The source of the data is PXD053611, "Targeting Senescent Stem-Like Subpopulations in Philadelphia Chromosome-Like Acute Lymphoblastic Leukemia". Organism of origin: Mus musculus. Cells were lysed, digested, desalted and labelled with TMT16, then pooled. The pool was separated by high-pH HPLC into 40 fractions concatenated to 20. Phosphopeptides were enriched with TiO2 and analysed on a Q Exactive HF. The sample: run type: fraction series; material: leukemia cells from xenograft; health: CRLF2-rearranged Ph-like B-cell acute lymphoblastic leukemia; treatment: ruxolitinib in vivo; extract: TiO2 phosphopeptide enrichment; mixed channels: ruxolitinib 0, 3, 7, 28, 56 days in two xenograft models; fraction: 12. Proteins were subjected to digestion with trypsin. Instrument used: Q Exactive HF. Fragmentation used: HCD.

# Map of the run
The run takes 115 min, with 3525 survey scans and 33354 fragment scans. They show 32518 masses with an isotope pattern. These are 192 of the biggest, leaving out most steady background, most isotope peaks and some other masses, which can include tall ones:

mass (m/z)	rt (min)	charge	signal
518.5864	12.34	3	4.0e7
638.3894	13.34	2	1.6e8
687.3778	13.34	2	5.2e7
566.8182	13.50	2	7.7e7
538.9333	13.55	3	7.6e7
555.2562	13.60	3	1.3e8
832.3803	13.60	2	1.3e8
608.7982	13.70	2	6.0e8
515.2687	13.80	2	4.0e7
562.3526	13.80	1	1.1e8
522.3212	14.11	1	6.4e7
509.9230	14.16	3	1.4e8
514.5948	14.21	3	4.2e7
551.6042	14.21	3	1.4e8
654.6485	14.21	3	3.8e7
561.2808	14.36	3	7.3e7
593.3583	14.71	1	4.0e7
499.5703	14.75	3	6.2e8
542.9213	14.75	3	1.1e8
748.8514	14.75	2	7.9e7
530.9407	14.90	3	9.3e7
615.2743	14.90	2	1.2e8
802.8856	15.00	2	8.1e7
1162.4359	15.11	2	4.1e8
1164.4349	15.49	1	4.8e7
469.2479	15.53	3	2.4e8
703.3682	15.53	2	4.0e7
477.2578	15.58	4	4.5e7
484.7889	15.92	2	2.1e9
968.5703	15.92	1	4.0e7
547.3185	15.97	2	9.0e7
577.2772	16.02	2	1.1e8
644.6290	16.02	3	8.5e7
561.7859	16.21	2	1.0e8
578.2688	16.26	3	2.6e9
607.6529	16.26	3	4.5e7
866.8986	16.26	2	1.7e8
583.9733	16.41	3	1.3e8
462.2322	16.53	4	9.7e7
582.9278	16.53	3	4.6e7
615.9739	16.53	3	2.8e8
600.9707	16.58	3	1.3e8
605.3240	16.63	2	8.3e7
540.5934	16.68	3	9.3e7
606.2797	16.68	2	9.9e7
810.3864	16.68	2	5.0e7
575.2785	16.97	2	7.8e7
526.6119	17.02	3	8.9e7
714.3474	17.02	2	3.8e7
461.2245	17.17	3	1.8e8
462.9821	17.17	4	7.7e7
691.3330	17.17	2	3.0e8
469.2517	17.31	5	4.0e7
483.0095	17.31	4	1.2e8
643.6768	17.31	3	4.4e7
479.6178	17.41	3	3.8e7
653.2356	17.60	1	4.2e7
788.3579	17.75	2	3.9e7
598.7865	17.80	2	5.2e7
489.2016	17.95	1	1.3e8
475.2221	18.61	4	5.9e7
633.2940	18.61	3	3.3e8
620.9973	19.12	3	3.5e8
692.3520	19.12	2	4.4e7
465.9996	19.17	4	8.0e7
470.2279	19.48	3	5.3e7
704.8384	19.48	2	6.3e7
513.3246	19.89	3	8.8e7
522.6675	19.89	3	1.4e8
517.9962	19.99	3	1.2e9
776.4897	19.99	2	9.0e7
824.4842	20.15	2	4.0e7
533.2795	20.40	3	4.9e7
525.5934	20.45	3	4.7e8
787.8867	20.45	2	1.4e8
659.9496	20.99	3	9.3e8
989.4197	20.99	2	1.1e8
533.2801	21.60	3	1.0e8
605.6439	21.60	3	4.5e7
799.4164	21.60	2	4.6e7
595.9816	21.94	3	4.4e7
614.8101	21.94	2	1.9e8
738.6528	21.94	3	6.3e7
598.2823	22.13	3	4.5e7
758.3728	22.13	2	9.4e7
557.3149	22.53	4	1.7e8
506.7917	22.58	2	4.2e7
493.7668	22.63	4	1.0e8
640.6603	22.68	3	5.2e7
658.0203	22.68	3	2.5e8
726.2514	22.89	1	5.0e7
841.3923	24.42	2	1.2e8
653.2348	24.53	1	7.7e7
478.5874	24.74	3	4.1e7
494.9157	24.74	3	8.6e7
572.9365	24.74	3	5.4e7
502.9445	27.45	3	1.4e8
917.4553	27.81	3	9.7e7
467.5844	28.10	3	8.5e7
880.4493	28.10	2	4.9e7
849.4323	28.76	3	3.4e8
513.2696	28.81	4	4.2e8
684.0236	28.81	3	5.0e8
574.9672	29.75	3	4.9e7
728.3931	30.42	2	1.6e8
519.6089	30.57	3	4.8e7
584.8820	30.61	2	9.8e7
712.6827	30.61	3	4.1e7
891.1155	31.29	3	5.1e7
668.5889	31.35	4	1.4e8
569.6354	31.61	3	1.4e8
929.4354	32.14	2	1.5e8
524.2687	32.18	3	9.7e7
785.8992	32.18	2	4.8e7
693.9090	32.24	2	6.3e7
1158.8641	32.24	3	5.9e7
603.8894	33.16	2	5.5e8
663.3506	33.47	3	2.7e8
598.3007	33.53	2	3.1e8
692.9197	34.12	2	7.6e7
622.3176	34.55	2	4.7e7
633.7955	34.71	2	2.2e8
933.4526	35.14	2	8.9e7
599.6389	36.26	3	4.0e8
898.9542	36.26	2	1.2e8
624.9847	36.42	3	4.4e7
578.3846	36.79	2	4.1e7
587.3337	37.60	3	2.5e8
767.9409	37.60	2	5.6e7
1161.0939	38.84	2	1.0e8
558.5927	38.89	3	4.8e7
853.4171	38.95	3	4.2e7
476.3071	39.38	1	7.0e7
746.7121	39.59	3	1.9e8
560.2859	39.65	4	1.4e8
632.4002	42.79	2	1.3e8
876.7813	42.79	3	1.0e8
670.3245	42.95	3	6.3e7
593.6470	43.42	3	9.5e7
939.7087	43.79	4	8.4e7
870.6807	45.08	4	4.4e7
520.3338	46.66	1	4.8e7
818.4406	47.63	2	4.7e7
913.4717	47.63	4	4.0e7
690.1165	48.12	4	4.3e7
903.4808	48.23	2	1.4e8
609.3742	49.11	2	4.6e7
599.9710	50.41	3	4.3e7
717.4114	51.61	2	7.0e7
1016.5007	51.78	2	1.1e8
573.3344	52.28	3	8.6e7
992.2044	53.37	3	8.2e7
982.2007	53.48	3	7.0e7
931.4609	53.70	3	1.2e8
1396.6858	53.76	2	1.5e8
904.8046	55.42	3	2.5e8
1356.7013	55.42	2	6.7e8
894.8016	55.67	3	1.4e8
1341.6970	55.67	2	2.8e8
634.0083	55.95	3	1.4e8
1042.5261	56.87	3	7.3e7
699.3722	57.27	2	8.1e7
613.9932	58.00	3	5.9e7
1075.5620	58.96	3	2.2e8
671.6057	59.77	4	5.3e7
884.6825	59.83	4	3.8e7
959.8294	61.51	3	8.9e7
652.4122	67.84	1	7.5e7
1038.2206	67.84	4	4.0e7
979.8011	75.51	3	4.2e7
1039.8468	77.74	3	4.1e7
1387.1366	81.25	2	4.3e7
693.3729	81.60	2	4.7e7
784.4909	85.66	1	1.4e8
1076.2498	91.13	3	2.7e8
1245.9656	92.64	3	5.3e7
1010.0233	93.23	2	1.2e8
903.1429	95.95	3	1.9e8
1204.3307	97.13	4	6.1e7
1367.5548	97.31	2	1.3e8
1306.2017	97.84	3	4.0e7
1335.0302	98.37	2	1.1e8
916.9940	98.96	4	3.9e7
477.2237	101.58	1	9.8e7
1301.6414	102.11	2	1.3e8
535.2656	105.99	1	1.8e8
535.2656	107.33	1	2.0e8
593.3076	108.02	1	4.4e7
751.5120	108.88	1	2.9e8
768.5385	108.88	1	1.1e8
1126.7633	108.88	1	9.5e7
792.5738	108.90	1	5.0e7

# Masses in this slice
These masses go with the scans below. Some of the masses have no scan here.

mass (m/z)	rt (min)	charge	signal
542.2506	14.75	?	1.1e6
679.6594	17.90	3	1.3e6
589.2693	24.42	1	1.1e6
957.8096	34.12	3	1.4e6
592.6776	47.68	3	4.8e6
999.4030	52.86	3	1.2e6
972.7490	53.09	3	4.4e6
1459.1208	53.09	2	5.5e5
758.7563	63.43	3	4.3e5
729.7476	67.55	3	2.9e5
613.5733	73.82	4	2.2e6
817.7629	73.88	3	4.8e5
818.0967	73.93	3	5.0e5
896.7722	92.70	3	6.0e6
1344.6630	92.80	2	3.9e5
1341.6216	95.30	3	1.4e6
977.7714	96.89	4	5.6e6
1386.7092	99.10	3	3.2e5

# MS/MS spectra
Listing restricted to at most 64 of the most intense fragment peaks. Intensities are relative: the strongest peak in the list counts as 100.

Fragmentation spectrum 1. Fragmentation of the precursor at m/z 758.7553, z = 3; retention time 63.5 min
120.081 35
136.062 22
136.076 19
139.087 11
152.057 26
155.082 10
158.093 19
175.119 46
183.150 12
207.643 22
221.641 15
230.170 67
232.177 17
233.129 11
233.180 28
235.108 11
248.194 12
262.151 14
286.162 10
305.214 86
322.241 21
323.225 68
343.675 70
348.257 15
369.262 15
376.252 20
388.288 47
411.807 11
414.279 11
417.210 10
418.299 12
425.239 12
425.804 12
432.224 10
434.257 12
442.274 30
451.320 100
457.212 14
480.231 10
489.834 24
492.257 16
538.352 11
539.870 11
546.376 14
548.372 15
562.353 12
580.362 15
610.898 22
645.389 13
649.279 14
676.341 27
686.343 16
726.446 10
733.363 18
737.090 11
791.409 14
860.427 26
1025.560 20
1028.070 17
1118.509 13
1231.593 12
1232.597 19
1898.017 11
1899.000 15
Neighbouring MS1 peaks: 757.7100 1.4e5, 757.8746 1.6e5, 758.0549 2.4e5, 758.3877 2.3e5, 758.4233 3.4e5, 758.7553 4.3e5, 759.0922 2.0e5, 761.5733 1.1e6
Peptide call: (tmtpro)-K(tmtpro)LQLEETM(ox)PSPYGR via the M+1 peak (confidence 99%)
Marked peaks: 136.08: Y immonium; 158.09: y1-NH3+; 175.12: y1+; 305.21: cleaved tag; 369.26: b1++; 425.80: b2++; 489.83: b3++; 492.26: y4+; 546.38: b4++; 610.90: b5++; 676.34: y6+; 737.09: parent-CH4SO+++; 860.43: y8-CH4SO+; 1118.51: y10-CH4SO+; 1231.59: y11-CH4SO+; 1232.60: y11-CH4SO+ isotope

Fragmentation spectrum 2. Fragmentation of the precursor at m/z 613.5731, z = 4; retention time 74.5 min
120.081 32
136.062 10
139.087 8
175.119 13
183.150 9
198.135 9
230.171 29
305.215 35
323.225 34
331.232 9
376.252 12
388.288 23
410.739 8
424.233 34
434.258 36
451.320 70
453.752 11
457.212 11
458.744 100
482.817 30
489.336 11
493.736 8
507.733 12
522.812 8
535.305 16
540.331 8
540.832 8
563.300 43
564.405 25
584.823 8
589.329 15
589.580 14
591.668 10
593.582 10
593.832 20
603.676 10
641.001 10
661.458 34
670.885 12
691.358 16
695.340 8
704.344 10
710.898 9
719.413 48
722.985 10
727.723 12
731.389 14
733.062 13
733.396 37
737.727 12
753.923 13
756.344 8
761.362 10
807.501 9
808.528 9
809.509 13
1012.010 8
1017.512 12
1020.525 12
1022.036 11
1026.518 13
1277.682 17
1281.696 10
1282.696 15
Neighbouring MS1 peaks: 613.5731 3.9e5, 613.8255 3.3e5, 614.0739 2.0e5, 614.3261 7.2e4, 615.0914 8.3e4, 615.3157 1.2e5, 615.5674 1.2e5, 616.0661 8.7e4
Peptide call: (tmtpro)-EEQRS(ph)PFNDRFPLK(tmtpro) (confidence 99%)
Marked peaks: 120.08: F immonium; 305.22: cleaved tag; 331.23: y3++; 424.23: b4++; 434.26: b1+; 451.32: y1+; 458.74: b5-H3PO4++; 482.82: y5++; 507.73: b5++; 535.31: a2+; 540.33: y6++; 540.83: y6++ isotope; 563.30: b2+; 564.41: y2+; 661.46: y3+; 670.89: y8++; 691.36: b3+; 695.34: b9-H3PO4++; 710.90: y9-NH3++; 719.41: y9++; 753.92: y10-H3PO4++; 808.53: y4+

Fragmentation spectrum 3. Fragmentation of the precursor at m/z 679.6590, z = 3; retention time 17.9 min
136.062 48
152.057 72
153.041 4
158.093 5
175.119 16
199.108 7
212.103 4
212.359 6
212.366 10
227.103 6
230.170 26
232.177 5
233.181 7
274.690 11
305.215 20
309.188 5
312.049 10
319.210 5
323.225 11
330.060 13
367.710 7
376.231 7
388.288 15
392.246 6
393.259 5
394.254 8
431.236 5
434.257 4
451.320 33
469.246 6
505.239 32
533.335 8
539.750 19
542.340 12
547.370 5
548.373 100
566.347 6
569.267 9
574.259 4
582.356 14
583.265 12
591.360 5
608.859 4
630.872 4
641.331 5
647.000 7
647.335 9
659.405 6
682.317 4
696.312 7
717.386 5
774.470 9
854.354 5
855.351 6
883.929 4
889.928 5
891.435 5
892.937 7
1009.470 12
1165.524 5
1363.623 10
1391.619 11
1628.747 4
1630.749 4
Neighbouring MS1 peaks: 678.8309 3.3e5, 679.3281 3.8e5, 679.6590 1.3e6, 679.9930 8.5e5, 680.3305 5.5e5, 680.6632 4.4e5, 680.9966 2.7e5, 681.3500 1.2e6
Peptide call: (tmtpro)-GRSEC(cam)DS(ph)SPEPK(tmtpro) (confidence 90%) / (tmtpro)-GRSEC(cam)DSS(ph)PEPK(tmtpro) (confidence 10%)
Positional isomers that this scan does not fully resolve.
Marked peaks, assuming the first: 274.69: y2++; 305.22: cleaved tag; 367.71: b4++; 451.32: y1+; 505.24: b6++; 539.75: b7-H3PO4++; 548.37: y2+; 583.27: b8-H3PO4++; 647.00: parent-H3PO4+++; 647.34: parent-H3PO4+++ isotope; 659.41: y3-H2O+; 696.31: b10-H3PO4++; 717.39: b4-NH3+; 774.47: y4+; 1009.47: b6+; 1165.52: b8-H3PO4+; 1391.62: b10-H3PO4+

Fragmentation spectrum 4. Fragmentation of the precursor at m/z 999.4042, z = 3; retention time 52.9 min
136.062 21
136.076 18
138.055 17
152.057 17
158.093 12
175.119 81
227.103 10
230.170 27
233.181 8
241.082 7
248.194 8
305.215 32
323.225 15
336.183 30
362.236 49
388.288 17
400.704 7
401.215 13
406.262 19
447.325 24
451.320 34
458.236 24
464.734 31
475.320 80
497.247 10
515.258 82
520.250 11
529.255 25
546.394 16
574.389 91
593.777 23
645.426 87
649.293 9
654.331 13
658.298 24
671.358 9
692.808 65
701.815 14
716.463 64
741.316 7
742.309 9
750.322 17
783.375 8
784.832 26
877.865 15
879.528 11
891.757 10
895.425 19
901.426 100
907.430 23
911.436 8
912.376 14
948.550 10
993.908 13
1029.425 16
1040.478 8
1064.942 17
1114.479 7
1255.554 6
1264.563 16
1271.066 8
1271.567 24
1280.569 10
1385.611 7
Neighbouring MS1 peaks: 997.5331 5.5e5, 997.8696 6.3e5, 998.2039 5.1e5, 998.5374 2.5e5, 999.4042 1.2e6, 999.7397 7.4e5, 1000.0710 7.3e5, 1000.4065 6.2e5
Peptide call: (tmtpro)-GLVAAYS(ph)GES(ph)DS(ph)EEEQERGGPER (confidence 95%)
Marked peaks: 136.08: Y immonium; 158.09: y1-NH3+; 175.12: y1+; 227.10: internal PE; 305.22: cleaved tag; 336.18: y6++; 362.24: b1+; 400.70: y7++; 401.22: y3+; 447.33: a2+; 458.24: y4+; 464.73: y8++; 475.32: b2+; 497.25: y5-H2O+; 515.26: y5+; 520.25: y9-H2O++; 529.26: y9++; 546.39: a3+; 574.39: b3+; 593.78: y10++; 645.43: b4+; 649.29: y11-H2O++; 654.33: y6-NH3+; 658.30: y11++; 671.36: y6+; 692.81: y12-H3PO4++; 716.46: b5+; 750.32: y13-H3PO4++; 783.38: y7-NH3+; 879.53: b6+; 911.44: y8-NH3+; 948.55: b7-H3PO4+; 1040.48: y9-NH3+

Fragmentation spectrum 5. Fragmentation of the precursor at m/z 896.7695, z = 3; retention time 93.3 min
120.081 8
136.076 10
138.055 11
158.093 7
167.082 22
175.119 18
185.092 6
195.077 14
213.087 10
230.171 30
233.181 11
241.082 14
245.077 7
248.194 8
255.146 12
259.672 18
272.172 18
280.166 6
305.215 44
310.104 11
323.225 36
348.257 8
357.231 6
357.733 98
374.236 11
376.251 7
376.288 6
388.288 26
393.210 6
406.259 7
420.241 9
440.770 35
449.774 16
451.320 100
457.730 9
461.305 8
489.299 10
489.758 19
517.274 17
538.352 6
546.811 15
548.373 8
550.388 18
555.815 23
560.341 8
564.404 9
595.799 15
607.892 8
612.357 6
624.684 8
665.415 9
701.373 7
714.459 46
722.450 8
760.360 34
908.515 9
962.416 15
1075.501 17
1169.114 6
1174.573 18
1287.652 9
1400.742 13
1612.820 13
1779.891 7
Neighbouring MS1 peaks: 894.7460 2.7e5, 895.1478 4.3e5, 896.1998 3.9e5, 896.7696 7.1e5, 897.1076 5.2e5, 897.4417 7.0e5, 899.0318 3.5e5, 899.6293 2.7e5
Peptide call: (tmtpro)-GRLT(ph)PS(ph)PDIIVLSDNEASSPR (confidence 99%)
Marked peaks: 158.09: y1-NH3+; 175.12: y1+; 255.15: y2-NH3+; 259.67: b2++; 272.17: y2+; 305.22: cleaved tag; 357.73: b4-H3PO4++; 406.26: b5-H3PO4++; 489.76: b6-H3PO4++; 517.27: y5+; 595.80: b8-H3PO4++; 714.46: b4-H3PO4+; 760.36: y7+; 962.42: y9+; 1075.50: y10+; 1174.57: y11+; 1287.65: y12+; 1400.74: y13+; 1612.82: y15+

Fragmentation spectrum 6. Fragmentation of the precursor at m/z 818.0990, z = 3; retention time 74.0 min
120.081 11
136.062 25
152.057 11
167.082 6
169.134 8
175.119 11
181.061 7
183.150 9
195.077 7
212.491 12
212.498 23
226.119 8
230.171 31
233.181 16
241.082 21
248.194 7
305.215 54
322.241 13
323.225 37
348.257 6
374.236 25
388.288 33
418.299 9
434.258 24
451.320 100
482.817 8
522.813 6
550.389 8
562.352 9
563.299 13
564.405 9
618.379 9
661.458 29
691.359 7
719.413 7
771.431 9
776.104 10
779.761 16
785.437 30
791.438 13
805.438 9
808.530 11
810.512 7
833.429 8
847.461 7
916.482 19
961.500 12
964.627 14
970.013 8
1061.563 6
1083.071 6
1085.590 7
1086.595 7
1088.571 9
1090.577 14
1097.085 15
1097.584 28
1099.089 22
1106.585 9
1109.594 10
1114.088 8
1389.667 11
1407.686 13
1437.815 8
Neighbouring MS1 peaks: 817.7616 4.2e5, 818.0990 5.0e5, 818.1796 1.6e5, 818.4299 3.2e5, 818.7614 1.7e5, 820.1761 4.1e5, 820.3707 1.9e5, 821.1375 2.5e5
Peptide call: (tmtpro)-EEQRS(ph)PFNDRFPLK(tmtpro) via the M+1 peak (confidence 99%)
Marked peaks: 120.08: F immonium; 305.22: cleaved tag; 434.26: b1+; 451.32: y1+; 482.82: y5++; 563.30: b2+; 564.41: y2+; 661.46: y3+; 691.36: b3+; 719.41: y9++; 808.53: y4+; 847.46: b4+; 916.48: b5-H3PO4+; 964.63: y5+; 1389.67: b9-H3PO4+; 1437.82: y9+

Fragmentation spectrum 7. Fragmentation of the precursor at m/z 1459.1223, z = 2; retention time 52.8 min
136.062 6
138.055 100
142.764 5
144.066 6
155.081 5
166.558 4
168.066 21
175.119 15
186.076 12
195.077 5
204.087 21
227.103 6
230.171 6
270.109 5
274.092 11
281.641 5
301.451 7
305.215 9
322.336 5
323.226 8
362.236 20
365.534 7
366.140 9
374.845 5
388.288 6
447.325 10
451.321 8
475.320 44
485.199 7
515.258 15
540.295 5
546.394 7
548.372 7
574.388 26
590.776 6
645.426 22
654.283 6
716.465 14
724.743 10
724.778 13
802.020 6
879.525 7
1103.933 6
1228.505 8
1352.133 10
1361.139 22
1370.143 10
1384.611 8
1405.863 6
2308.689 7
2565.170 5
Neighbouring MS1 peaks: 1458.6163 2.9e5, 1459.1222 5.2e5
Peptide call: (tmtpro)-GLVAAYS(ph)GESDS(ph)EEEQERGGPER via the M+1 peak (confidence 55%) / (tmtpro)-GLVAAYSGES(ph)DS(ph)EEEQERGGPER via the M+1 peak (confidence 20%) / (tmtpro)-GLVAAYS(ph)GES(ph)DSEEEQERGGPER via the M+1 peak (confidence 10%)
Positional isomers that this scan does not fully resolve.
Marked peaks, assuming the first: 175.12: y1+; 305.22: cleaved tag; 362.24: b1+; 447.33: a2+; 475.32: b2+; 515.26: y5+; 546.39: a3+; 574.39: b3+; 645.43: b4+; 716.47: b5+; 879.53: b6+; 1384.61: y12-H3PO4+

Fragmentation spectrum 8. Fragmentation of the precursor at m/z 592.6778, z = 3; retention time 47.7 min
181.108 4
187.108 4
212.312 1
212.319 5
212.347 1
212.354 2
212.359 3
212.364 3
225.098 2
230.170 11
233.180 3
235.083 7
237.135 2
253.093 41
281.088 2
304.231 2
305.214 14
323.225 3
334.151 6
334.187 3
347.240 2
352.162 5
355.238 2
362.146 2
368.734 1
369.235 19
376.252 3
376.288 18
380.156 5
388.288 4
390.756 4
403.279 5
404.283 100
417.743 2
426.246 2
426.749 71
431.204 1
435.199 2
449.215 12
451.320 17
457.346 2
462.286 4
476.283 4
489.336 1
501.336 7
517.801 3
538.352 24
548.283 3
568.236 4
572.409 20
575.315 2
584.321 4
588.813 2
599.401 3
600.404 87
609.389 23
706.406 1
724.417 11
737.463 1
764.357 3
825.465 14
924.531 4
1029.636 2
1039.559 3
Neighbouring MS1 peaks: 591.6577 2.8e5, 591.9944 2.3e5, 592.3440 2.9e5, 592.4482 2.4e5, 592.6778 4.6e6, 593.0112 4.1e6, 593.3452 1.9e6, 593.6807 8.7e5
Peptide call: (tmtpro)-VPVHDVTDASK(tmtpro) (confidence 99%)
Marked peaks: 225.10: internal HD-CO; 237.14: internal VH; 253.09: internal HD; 305.21: cleaved tag; 334.19: internal PVH; 352.16: internal VHD; 369.24: b4++; 376.29: a1+; 404.28: b1+; 417.74: b5-H2O++; 426.75: b5++; 449.22: internal PVHD; 451.32: y1+; 476.28: b6++; 501.34: b2+; 517.80: b7-H2O++; 538.35: y2+; 548.28: internal PVHDV; 572.41: a3+; 575.32: b8-H2O++; 584.32: b8++; 588.81: y8++; 600.40: b3+; 609.39: y3+; 706.41: y4-H2O+; 724.42: y4+; 737.46: b4+; 825.47: y5+; 924.53: y6+; 1039.56: y7+

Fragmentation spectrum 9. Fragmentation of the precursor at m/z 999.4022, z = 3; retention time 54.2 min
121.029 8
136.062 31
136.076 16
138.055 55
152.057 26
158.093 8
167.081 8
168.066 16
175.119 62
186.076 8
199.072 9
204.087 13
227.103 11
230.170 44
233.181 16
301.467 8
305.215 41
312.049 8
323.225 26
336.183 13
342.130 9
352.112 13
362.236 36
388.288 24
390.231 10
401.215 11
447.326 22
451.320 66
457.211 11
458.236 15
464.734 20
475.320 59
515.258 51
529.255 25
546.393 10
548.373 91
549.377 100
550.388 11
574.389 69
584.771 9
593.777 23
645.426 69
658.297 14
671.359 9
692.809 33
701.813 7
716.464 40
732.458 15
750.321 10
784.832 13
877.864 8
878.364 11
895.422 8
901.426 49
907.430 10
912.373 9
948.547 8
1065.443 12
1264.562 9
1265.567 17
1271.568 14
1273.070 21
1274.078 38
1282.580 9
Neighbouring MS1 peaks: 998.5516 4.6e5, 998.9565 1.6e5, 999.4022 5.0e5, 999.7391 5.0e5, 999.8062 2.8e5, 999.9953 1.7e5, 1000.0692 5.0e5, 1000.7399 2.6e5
Same precursor as scan 4. Recurring here: scan 4's y4+, y5+, y6+, y6++, y8++, y9++, y10++ and y11++.
Peptide call: (tmtpro)-GLVAAYS(ph)GES(ph)DS(ph)EEEQERGGPER (confidence 75%) / (tmtpro)-GLVAAY(ph)S(ph)GESDS(ph)EEEQERGGPER (confidence 15%) / (tmtpro)-GLVAAY(ph)SGES(ph)DS(ph)EEEQERGGPER (confidence 10%)
Positional isomers that this scan does not fully resolve.
Marked peaks, assuming the first: 136.08: Y immonium; 158.09: y1-NH3+; 175.12: y1+; 227.10: internal PE; 305.22: cleaved tag; 336.18: y6++; 362.24: b1+; 401.22: y3+; 447.33: a2+; 458.24: y4+; 464.73: y8++; 475.32: b2+; 515.26: y5+; 529.26: y9++; 546.39: a3+; 574.39: b3+; 584.77: y10-H2O++; 593.78: y10++; 645.43: b4+; 658.30: y11++; 671.36: y6+; 692.81: y12-H3PO4++; 716.46: b5+; 750.32: y13-H3PO4++; 948.55: b7-H3PO4+

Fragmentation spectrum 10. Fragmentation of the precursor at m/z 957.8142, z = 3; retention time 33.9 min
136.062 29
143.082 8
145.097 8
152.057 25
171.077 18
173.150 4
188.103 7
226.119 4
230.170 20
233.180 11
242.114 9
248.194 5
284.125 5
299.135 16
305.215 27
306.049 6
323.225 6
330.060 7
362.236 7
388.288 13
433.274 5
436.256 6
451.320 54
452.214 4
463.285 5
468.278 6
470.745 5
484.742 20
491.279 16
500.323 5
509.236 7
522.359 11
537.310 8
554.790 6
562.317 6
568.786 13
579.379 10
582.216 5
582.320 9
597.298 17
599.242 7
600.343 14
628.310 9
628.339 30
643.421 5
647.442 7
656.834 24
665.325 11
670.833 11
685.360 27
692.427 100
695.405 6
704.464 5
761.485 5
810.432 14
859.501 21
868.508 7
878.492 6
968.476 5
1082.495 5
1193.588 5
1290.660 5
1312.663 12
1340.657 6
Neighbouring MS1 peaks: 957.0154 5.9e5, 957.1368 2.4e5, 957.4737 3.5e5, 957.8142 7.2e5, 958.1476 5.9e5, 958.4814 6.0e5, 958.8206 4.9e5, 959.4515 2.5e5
Peptide call: (tmtpro)-GEHGP(ox)P(ox)GPAGFP(ox)GAP(ox)GQNGEP(ox)GAK(tmtpro) (confidence 75%) / none of these (confidence 25%)
Marked peaks: 143.08: internal GP(ox)-CO; 171.08: internal GP(ox); 226.12: internal GPA; 242.11: internal P(ox)GA; 284.13: internal GP(ox)P(ox); 299.14: internal P(ox)GQ; 305.22: cleaved tag; 362.24: b1+; 451.32: y1+; 452.21: internal P(ox)P(ox)GPA; 463.29: a2+; 484.74: b7++; 491.28: b2+; 509.24: internal P(ox)P(ox)GPAG; 522.36: y2+; 568.79: b9++; 579.38: y3+; 597.30: b10++; 599.24: internal P(ox)GQNGE; 600.34: a3+; 628.34: b3+; 670.83: b11++; 685.36: b4+; 692.43: y4+; 878.49: y6+; 968.48: b7+; 1193.59: b10+; 1290.66: y10+; 1312.66: a11+; 1340.66: b11+

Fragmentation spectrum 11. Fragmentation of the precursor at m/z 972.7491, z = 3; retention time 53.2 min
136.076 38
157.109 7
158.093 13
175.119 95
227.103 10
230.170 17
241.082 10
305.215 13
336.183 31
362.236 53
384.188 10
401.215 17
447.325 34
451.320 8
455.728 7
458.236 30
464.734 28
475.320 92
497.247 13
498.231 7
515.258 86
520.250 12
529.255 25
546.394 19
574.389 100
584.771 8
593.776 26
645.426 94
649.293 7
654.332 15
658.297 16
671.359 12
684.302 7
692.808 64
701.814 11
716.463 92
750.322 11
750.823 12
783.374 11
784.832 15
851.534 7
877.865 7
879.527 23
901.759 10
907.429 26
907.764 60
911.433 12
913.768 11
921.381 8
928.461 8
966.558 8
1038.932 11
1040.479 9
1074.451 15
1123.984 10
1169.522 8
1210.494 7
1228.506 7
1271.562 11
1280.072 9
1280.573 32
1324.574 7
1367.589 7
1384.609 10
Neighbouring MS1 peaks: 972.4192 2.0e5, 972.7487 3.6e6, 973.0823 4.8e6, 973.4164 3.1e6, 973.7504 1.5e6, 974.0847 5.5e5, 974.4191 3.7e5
Relative to scan 4, the neutral mass is about 79.97 Da lighter. Recurring here: that scan's y4+, y5+, y6+, y6++, y8++, y9++, y10++ and y11++.
Peptide call: (tmtpro)-GLVAAYSGES(ph)DS(ph)EEEQERGGPER (confidence 85%) / (tmtpro)-GLVAAYS(ph)GESDS(ph)EEEQERGGPER (confidence 15%)
Positional isomers that this scan does not fully resolve.
Marked peaks, assuming the first: 136.08: Y immonium; 157.11: y1-H2O+; 158.09: y1-NH3+; 175.12: y1+; 227.10: internal PE; 305.22: cleaved tag; 336.18: y6++; 362.24: b1+; 384.19: y3-NH3+; 401.22: y3+; 447.33: a2+; 455.73: y8-H2O++; 458.24: y4+; 464.73: y8++; 475.32: b2+; 497.25: y5-H2O+; 498.23: y5-NH3+; 515.26: y5+; 520.25: y9-H2O++; 529.26: y9++; 546.39: a3+; 574.39: b3+; 584.77: y10-H2O++; 593.78: y10++; 645.43: b4+; 649.29: y11-H2O++; 654.33: y6-NH3+; 658.30: y11++; 671.36: y6+; 692.81: y12-H3PO4++; 716.46: b5+; 750.32: y13-H3PO4++; 750.82: y13-H3PO4++ isotope; 783.37: y7-NH3+; 851.53: a6+; 879.53: b6+; 911.43: y8-NH3+; 928.46: y8+; 966.56: b7+; 1040.48: y9-NH3+; 1169.52: y10-NH3+; 1384.61: y12-H3PO4+

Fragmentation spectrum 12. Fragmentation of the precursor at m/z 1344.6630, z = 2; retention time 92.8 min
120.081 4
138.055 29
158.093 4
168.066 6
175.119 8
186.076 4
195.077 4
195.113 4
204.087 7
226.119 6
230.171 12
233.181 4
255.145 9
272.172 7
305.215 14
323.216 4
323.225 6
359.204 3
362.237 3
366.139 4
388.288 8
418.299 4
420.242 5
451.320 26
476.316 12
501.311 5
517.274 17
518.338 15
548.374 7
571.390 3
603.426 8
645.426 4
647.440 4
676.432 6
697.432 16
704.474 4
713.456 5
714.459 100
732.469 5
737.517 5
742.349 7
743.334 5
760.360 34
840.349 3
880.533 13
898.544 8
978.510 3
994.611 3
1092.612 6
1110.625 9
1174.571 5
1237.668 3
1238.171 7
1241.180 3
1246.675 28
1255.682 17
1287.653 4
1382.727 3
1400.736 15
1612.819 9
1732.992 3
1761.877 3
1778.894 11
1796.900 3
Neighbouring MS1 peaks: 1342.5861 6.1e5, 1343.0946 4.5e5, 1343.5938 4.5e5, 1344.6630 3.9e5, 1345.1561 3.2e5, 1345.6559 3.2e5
The same neutral mass as scan 5, in a different charge state and at about the same time. Recurring here: that scan's y1+, y2+, y5+, y7+, y11+, y12+, y13+ and y15+.
Peptide call: (tmtpro)-GRLT(ph)PS(ph)PDIIVLSDNEASSPR (confidence 90%)
Marked peaks: 158.09: y1-NH3+; 175.12: y1+; 255.15: y2-NH3+; 272.17: y2+; 305.22: cleaved tag; 359.20: y3+; 362.24: b1+; 501.31: b2-NH3+; 517.27: y5+; 518.34: b2+; 603.43: a3+; 714.46: b4-H3PO4+; 742.35: y7-H2O+; 743.33: y7-NH3+; 760.36: y7+; 978.51: b6-H3PO4+; 1174.57: y11+; 1287.65: y12+; 1382.73: y13-H2O+; 1400.74: y13+; 1612.82: y15+; 1778.89: y17-H3PO4+; 1796.90: b13-NH3+

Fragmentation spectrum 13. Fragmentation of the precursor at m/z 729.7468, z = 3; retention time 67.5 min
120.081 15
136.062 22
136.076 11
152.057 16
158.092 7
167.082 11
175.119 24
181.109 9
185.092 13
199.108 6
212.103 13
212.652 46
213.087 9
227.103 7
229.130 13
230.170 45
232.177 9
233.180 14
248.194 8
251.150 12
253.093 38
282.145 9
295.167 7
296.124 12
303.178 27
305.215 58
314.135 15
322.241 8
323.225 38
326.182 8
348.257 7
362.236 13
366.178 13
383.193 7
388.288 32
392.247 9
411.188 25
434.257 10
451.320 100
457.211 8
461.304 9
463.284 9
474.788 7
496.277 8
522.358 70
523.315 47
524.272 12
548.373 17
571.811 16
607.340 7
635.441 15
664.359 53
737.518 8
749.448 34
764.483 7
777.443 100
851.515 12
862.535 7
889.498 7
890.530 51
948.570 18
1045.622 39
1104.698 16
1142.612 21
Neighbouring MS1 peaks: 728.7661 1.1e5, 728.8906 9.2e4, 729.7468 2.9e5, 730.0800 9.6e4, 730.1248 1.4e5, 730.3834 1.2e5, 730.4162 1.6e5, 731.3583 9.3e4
Peptide call: (tmtpro)-GTSGGLLHDPPSEIAK(tmtpro) (confidence 99%)
Marked peaks: 167.08: internal PS-H2O; 185.09: internal PS; 213.09: internal DP; 251.15: internal LH; 253.09: internal HD; 282.15: internal PPS; 296.12: internal PSE-H2O; 305.22: cleaved tag; 314.14: internal PSE; 362.24: b1+; 366.18: internal LHD; 411.19: internal PPSE; 451.32: y1+; 463.28: b2+; 474.79: y6++; 522.36: y2+; 523.32: y7++; 524.27: internal PPSEI; 571.81: b9++; 607.34: b4+; 635.44: y3+; 664.36: b5+; 749.45: a6+; 764.48: y4+; 777.44: b6+; 851.52: y5+; 862.54: a7+; 890.53: b7+; 948.57: y6+; 1045.62: y7+; 1142.61: b9+

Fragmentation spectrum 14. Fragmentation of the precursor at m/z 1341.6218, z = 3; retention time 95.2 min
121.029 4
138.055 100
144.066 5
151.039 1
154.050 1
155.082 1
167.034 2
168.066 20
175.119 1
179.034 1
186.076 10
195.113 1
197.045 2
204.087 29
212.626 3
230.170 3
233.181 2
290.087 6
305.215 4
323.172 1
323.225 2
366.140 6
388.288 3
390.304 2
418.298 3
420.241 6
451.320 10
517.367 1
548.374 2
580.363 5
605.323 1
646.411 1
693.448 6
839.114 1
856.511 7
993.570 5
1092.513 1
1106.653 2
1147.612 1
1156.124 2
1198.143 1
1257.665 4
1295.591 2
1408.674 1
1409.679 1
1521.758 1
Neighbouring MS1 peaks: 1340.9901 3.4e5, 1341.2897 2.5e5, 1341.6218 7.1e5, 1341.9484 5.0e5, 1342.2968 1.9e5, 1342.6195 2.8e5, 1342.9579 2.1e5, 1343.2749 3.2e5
Peptide call: (tmtpro)-DNATQEEILHYLEK(tmtpro), glycosylated (about 1712 Da of glycan, composition uncertain) (confidence 90%)
Marked peaks: 138.06: ox HexNAc fragment; 144.07: ox HexNAc fragment; 168.07: ox HexNAc-2H2O; 186.08: ox HexNAc-H2O; 204.09: ox HexNAc; 305.22: cleaved tag; 366.14: ox HexHexNAc; 420.24: b1+; 451.32: y1+; 580.36: y2+; 605.32: b3+; 693.45: y3+; 856.51: y4+; 993.57: y5+; 1092.51: b7+; 1106.65: y6+; 1156.12: Y0++; 1257.67: Y1++

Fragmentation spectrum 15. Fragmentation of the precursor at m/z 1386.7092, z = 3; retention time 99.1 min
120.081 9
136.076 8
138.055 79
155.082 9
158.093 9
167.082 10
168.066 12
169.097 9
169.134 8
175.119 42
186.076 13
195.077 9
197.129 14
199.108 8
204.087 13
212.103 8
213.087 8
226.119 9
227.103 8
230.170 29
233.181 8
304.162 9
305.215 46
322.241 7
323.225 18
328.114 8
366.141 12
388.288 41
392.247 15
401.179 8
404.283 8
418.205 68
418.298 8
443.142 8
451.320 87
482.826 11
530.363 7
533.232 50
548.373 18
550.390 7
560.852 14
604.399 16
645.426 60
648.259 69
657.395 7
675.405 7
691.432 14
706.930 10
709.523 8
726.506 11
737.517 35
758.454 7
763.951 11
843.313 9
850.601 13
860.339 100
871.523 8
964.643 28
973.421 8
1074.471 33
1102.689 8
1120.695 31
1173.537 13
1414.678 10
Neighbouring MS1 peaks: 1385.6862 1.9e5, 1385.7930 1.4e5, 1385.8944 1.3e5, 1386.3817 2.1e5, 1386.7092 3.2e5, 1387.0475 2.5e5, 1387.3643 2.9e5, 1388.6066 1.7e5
Peptide call: (tmtpro)-K(tmtpro)INSS(ph)PNVNTTASGVEDLNIIQVTIPDDDNER via the M+1 peak (confidence 70%) / (tmtpro)-K(tmtpro)INS(ph)SPNVNTTASGVEDLNIIQVTIPDDDNER via the M+1 peak (confidence 10%) / none of these (confidence 20%)
Positional isomers that this scan does not fully resolve.
Marked peaks, assuming the first: 158.09: y1-NH3+; 175.12: y1+; 212.10: internal PN; 213.09: internal PD; 304.16: y2+; 305.22: cleaved tag; 328.11: internal PDD; 401.18: y3-NH3+; 418.21: y3+; 443.14: internal PDDD; 482.83: b3++; 533.23: y4+; 560.85: b5-H3PO4++; 648.26: y5+; 709.52: a1+; 737.52: b1+; 843.31: y7-NH3+; 850.60: b2+; 860.34: y7+; 964.64: b3+; 973.42: y8+; 1074.47: y9+; 1120.70: b5-H3PO4+; 1173.54: y10+; 1414.68: y12+

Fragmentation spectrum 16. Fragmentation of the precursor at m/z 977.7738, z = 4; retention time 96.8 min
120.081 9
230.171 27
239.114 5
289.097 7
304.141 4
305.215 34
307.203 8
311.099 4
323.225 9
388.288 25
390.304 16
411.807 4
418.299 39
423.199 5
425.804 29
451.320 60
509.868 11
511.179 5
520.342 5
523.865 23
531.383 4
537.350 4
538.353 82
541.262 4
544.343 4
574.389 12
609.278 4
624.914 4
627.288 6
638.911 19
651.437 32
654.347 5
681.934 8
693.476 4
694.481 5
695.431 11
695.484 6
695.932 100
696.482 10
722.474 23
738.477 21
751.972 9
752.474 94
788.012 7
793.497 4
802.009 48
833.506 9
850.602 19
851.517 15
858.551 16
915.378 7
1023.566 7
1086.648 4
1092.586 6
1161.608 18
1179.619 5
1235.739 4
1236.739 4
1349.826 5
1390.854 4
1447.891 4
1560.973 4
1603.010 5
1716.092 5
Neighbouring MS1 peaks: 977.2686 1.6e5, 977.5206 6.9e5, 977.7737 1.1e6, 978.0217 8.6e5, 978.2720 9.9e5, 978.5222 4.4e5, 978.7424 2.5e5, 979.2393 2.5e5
Peptide call: (tmtpro)-IK(tmtpro)PVTENLVLPSHTGFC(cam)QSS(ph)GDEALSK(tmtpro) via the M+1 peak (confidence 70%) / (tmtpro)-IK(tmtpro)PVTENLVLPSHTGFC(cam)QS(ph)SGDEALSK(tmtpro) via the M+1 peak (confidence 20%)
Positional isomers that this scan does not fully resolve.
Marked peaks, assuming the first: 120.08: F immonium; 239.11: internal HT; 289.10: internal C(cam)Q; 305.22: cleaved tag; 390.30: a1+; 418.30: b1+; 423.20: internal PSHT; 425.80: b2++; 451.32: y1+; 520.34: y2-H2O+; 523.87: b4++; 538.35: y2+; 541.26: internal PVTEN; 574.39: b5++; 627.29: internal PSHTGF; 638.91: b6++; 651.44: y3+; 654.35: y10-H3PO4++; 695.93: b7++; 722.47: y4+; 752.47: b8++; 793.50: b9-NH3++; 802.01: b9++; 833.51: y5-H2O+; 850.60: b2+; 851.52: y5+; 858.55: b10++; 1023.57: y7+; 1092.59: y8-H3PO4+; 1179.62: y9-H3PO4+; 1390.85: b7+; 1603.01: b9+; 1716.09: b10+

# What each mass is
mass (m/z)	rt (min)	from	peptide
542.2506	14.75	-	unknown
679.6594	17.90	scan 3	(tmtpro)-GRSEC(cam)DS(ph)SPEPK(tmtpro) (site uncertain)
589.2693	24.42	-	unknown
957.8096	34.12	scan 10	(tmtpro)-GEHGP(ox)P(ox)GPAGFP(ox)GAP(ox)GQNGEP(ox)GAK(tmtpro) (uncertain)
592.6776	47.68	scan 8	(tmtpro)-VPVHDVTDASK(tmtpro)
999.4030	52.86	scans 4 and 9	(tmtpro)-GLVAAYS(ph)GES(ph)DS(ph)EEEQERGGPER
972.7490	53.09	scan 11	(tmtpro)-GLVAAYSGES(ph)DS(ph)EEEQERGGPER (site uncertain)
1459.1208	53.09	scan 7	(tmtpro)-GLVAAYS(ph)GESDS(ph)EEEQERGGPER via the M+1 peak (site uncertain)
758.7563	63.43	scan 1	(tmtpro)-K(tmtpro)LQLEETM(ox)PSPYGR via the M+1 peak
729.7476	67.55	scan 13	(tmtpro)-GTSGGLLHDPPSEIAK(tmtpro)
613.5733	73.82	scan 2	(tmtpro)-EEQRS(ph)PFNDRFPLK(tmtpro)
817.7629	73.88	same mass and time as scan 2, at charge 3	(tmtpro)-EEQRS(ph)PFNDRFPLK(tmtpro)
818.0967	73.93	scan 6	(tmtpro)-EEQRS(ph)PFNDRFPLK(tmtpro) via the M+1 peak
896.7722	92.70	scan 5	(tmtpro)-GRLT(ph)PS(ph)PDIIVLSDNEASSPR
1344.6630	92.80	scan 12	(tmtpro)-GRLT(ph)PS(ph)PDIIVLSDNEASSPR
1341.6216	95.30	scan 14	(tmtpro)-DNATQEEILHYLEK(tmtpro) with an N-glycan of about 1712 Da, composition not settled
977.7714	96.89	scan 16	(tmtpro)-IK(tmtpro)PVTENLVLPSHTGFC(cam)QSS(ph)GDEALSK(tmtpro) via the M+1 peak (site uncertain)
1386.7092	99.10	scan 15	(tmtpro)-K(tmtpro)INSS(ph)PNVNTTASGVEDLNIIQVTIPDDDNER via the M+1 peak (site uncertain)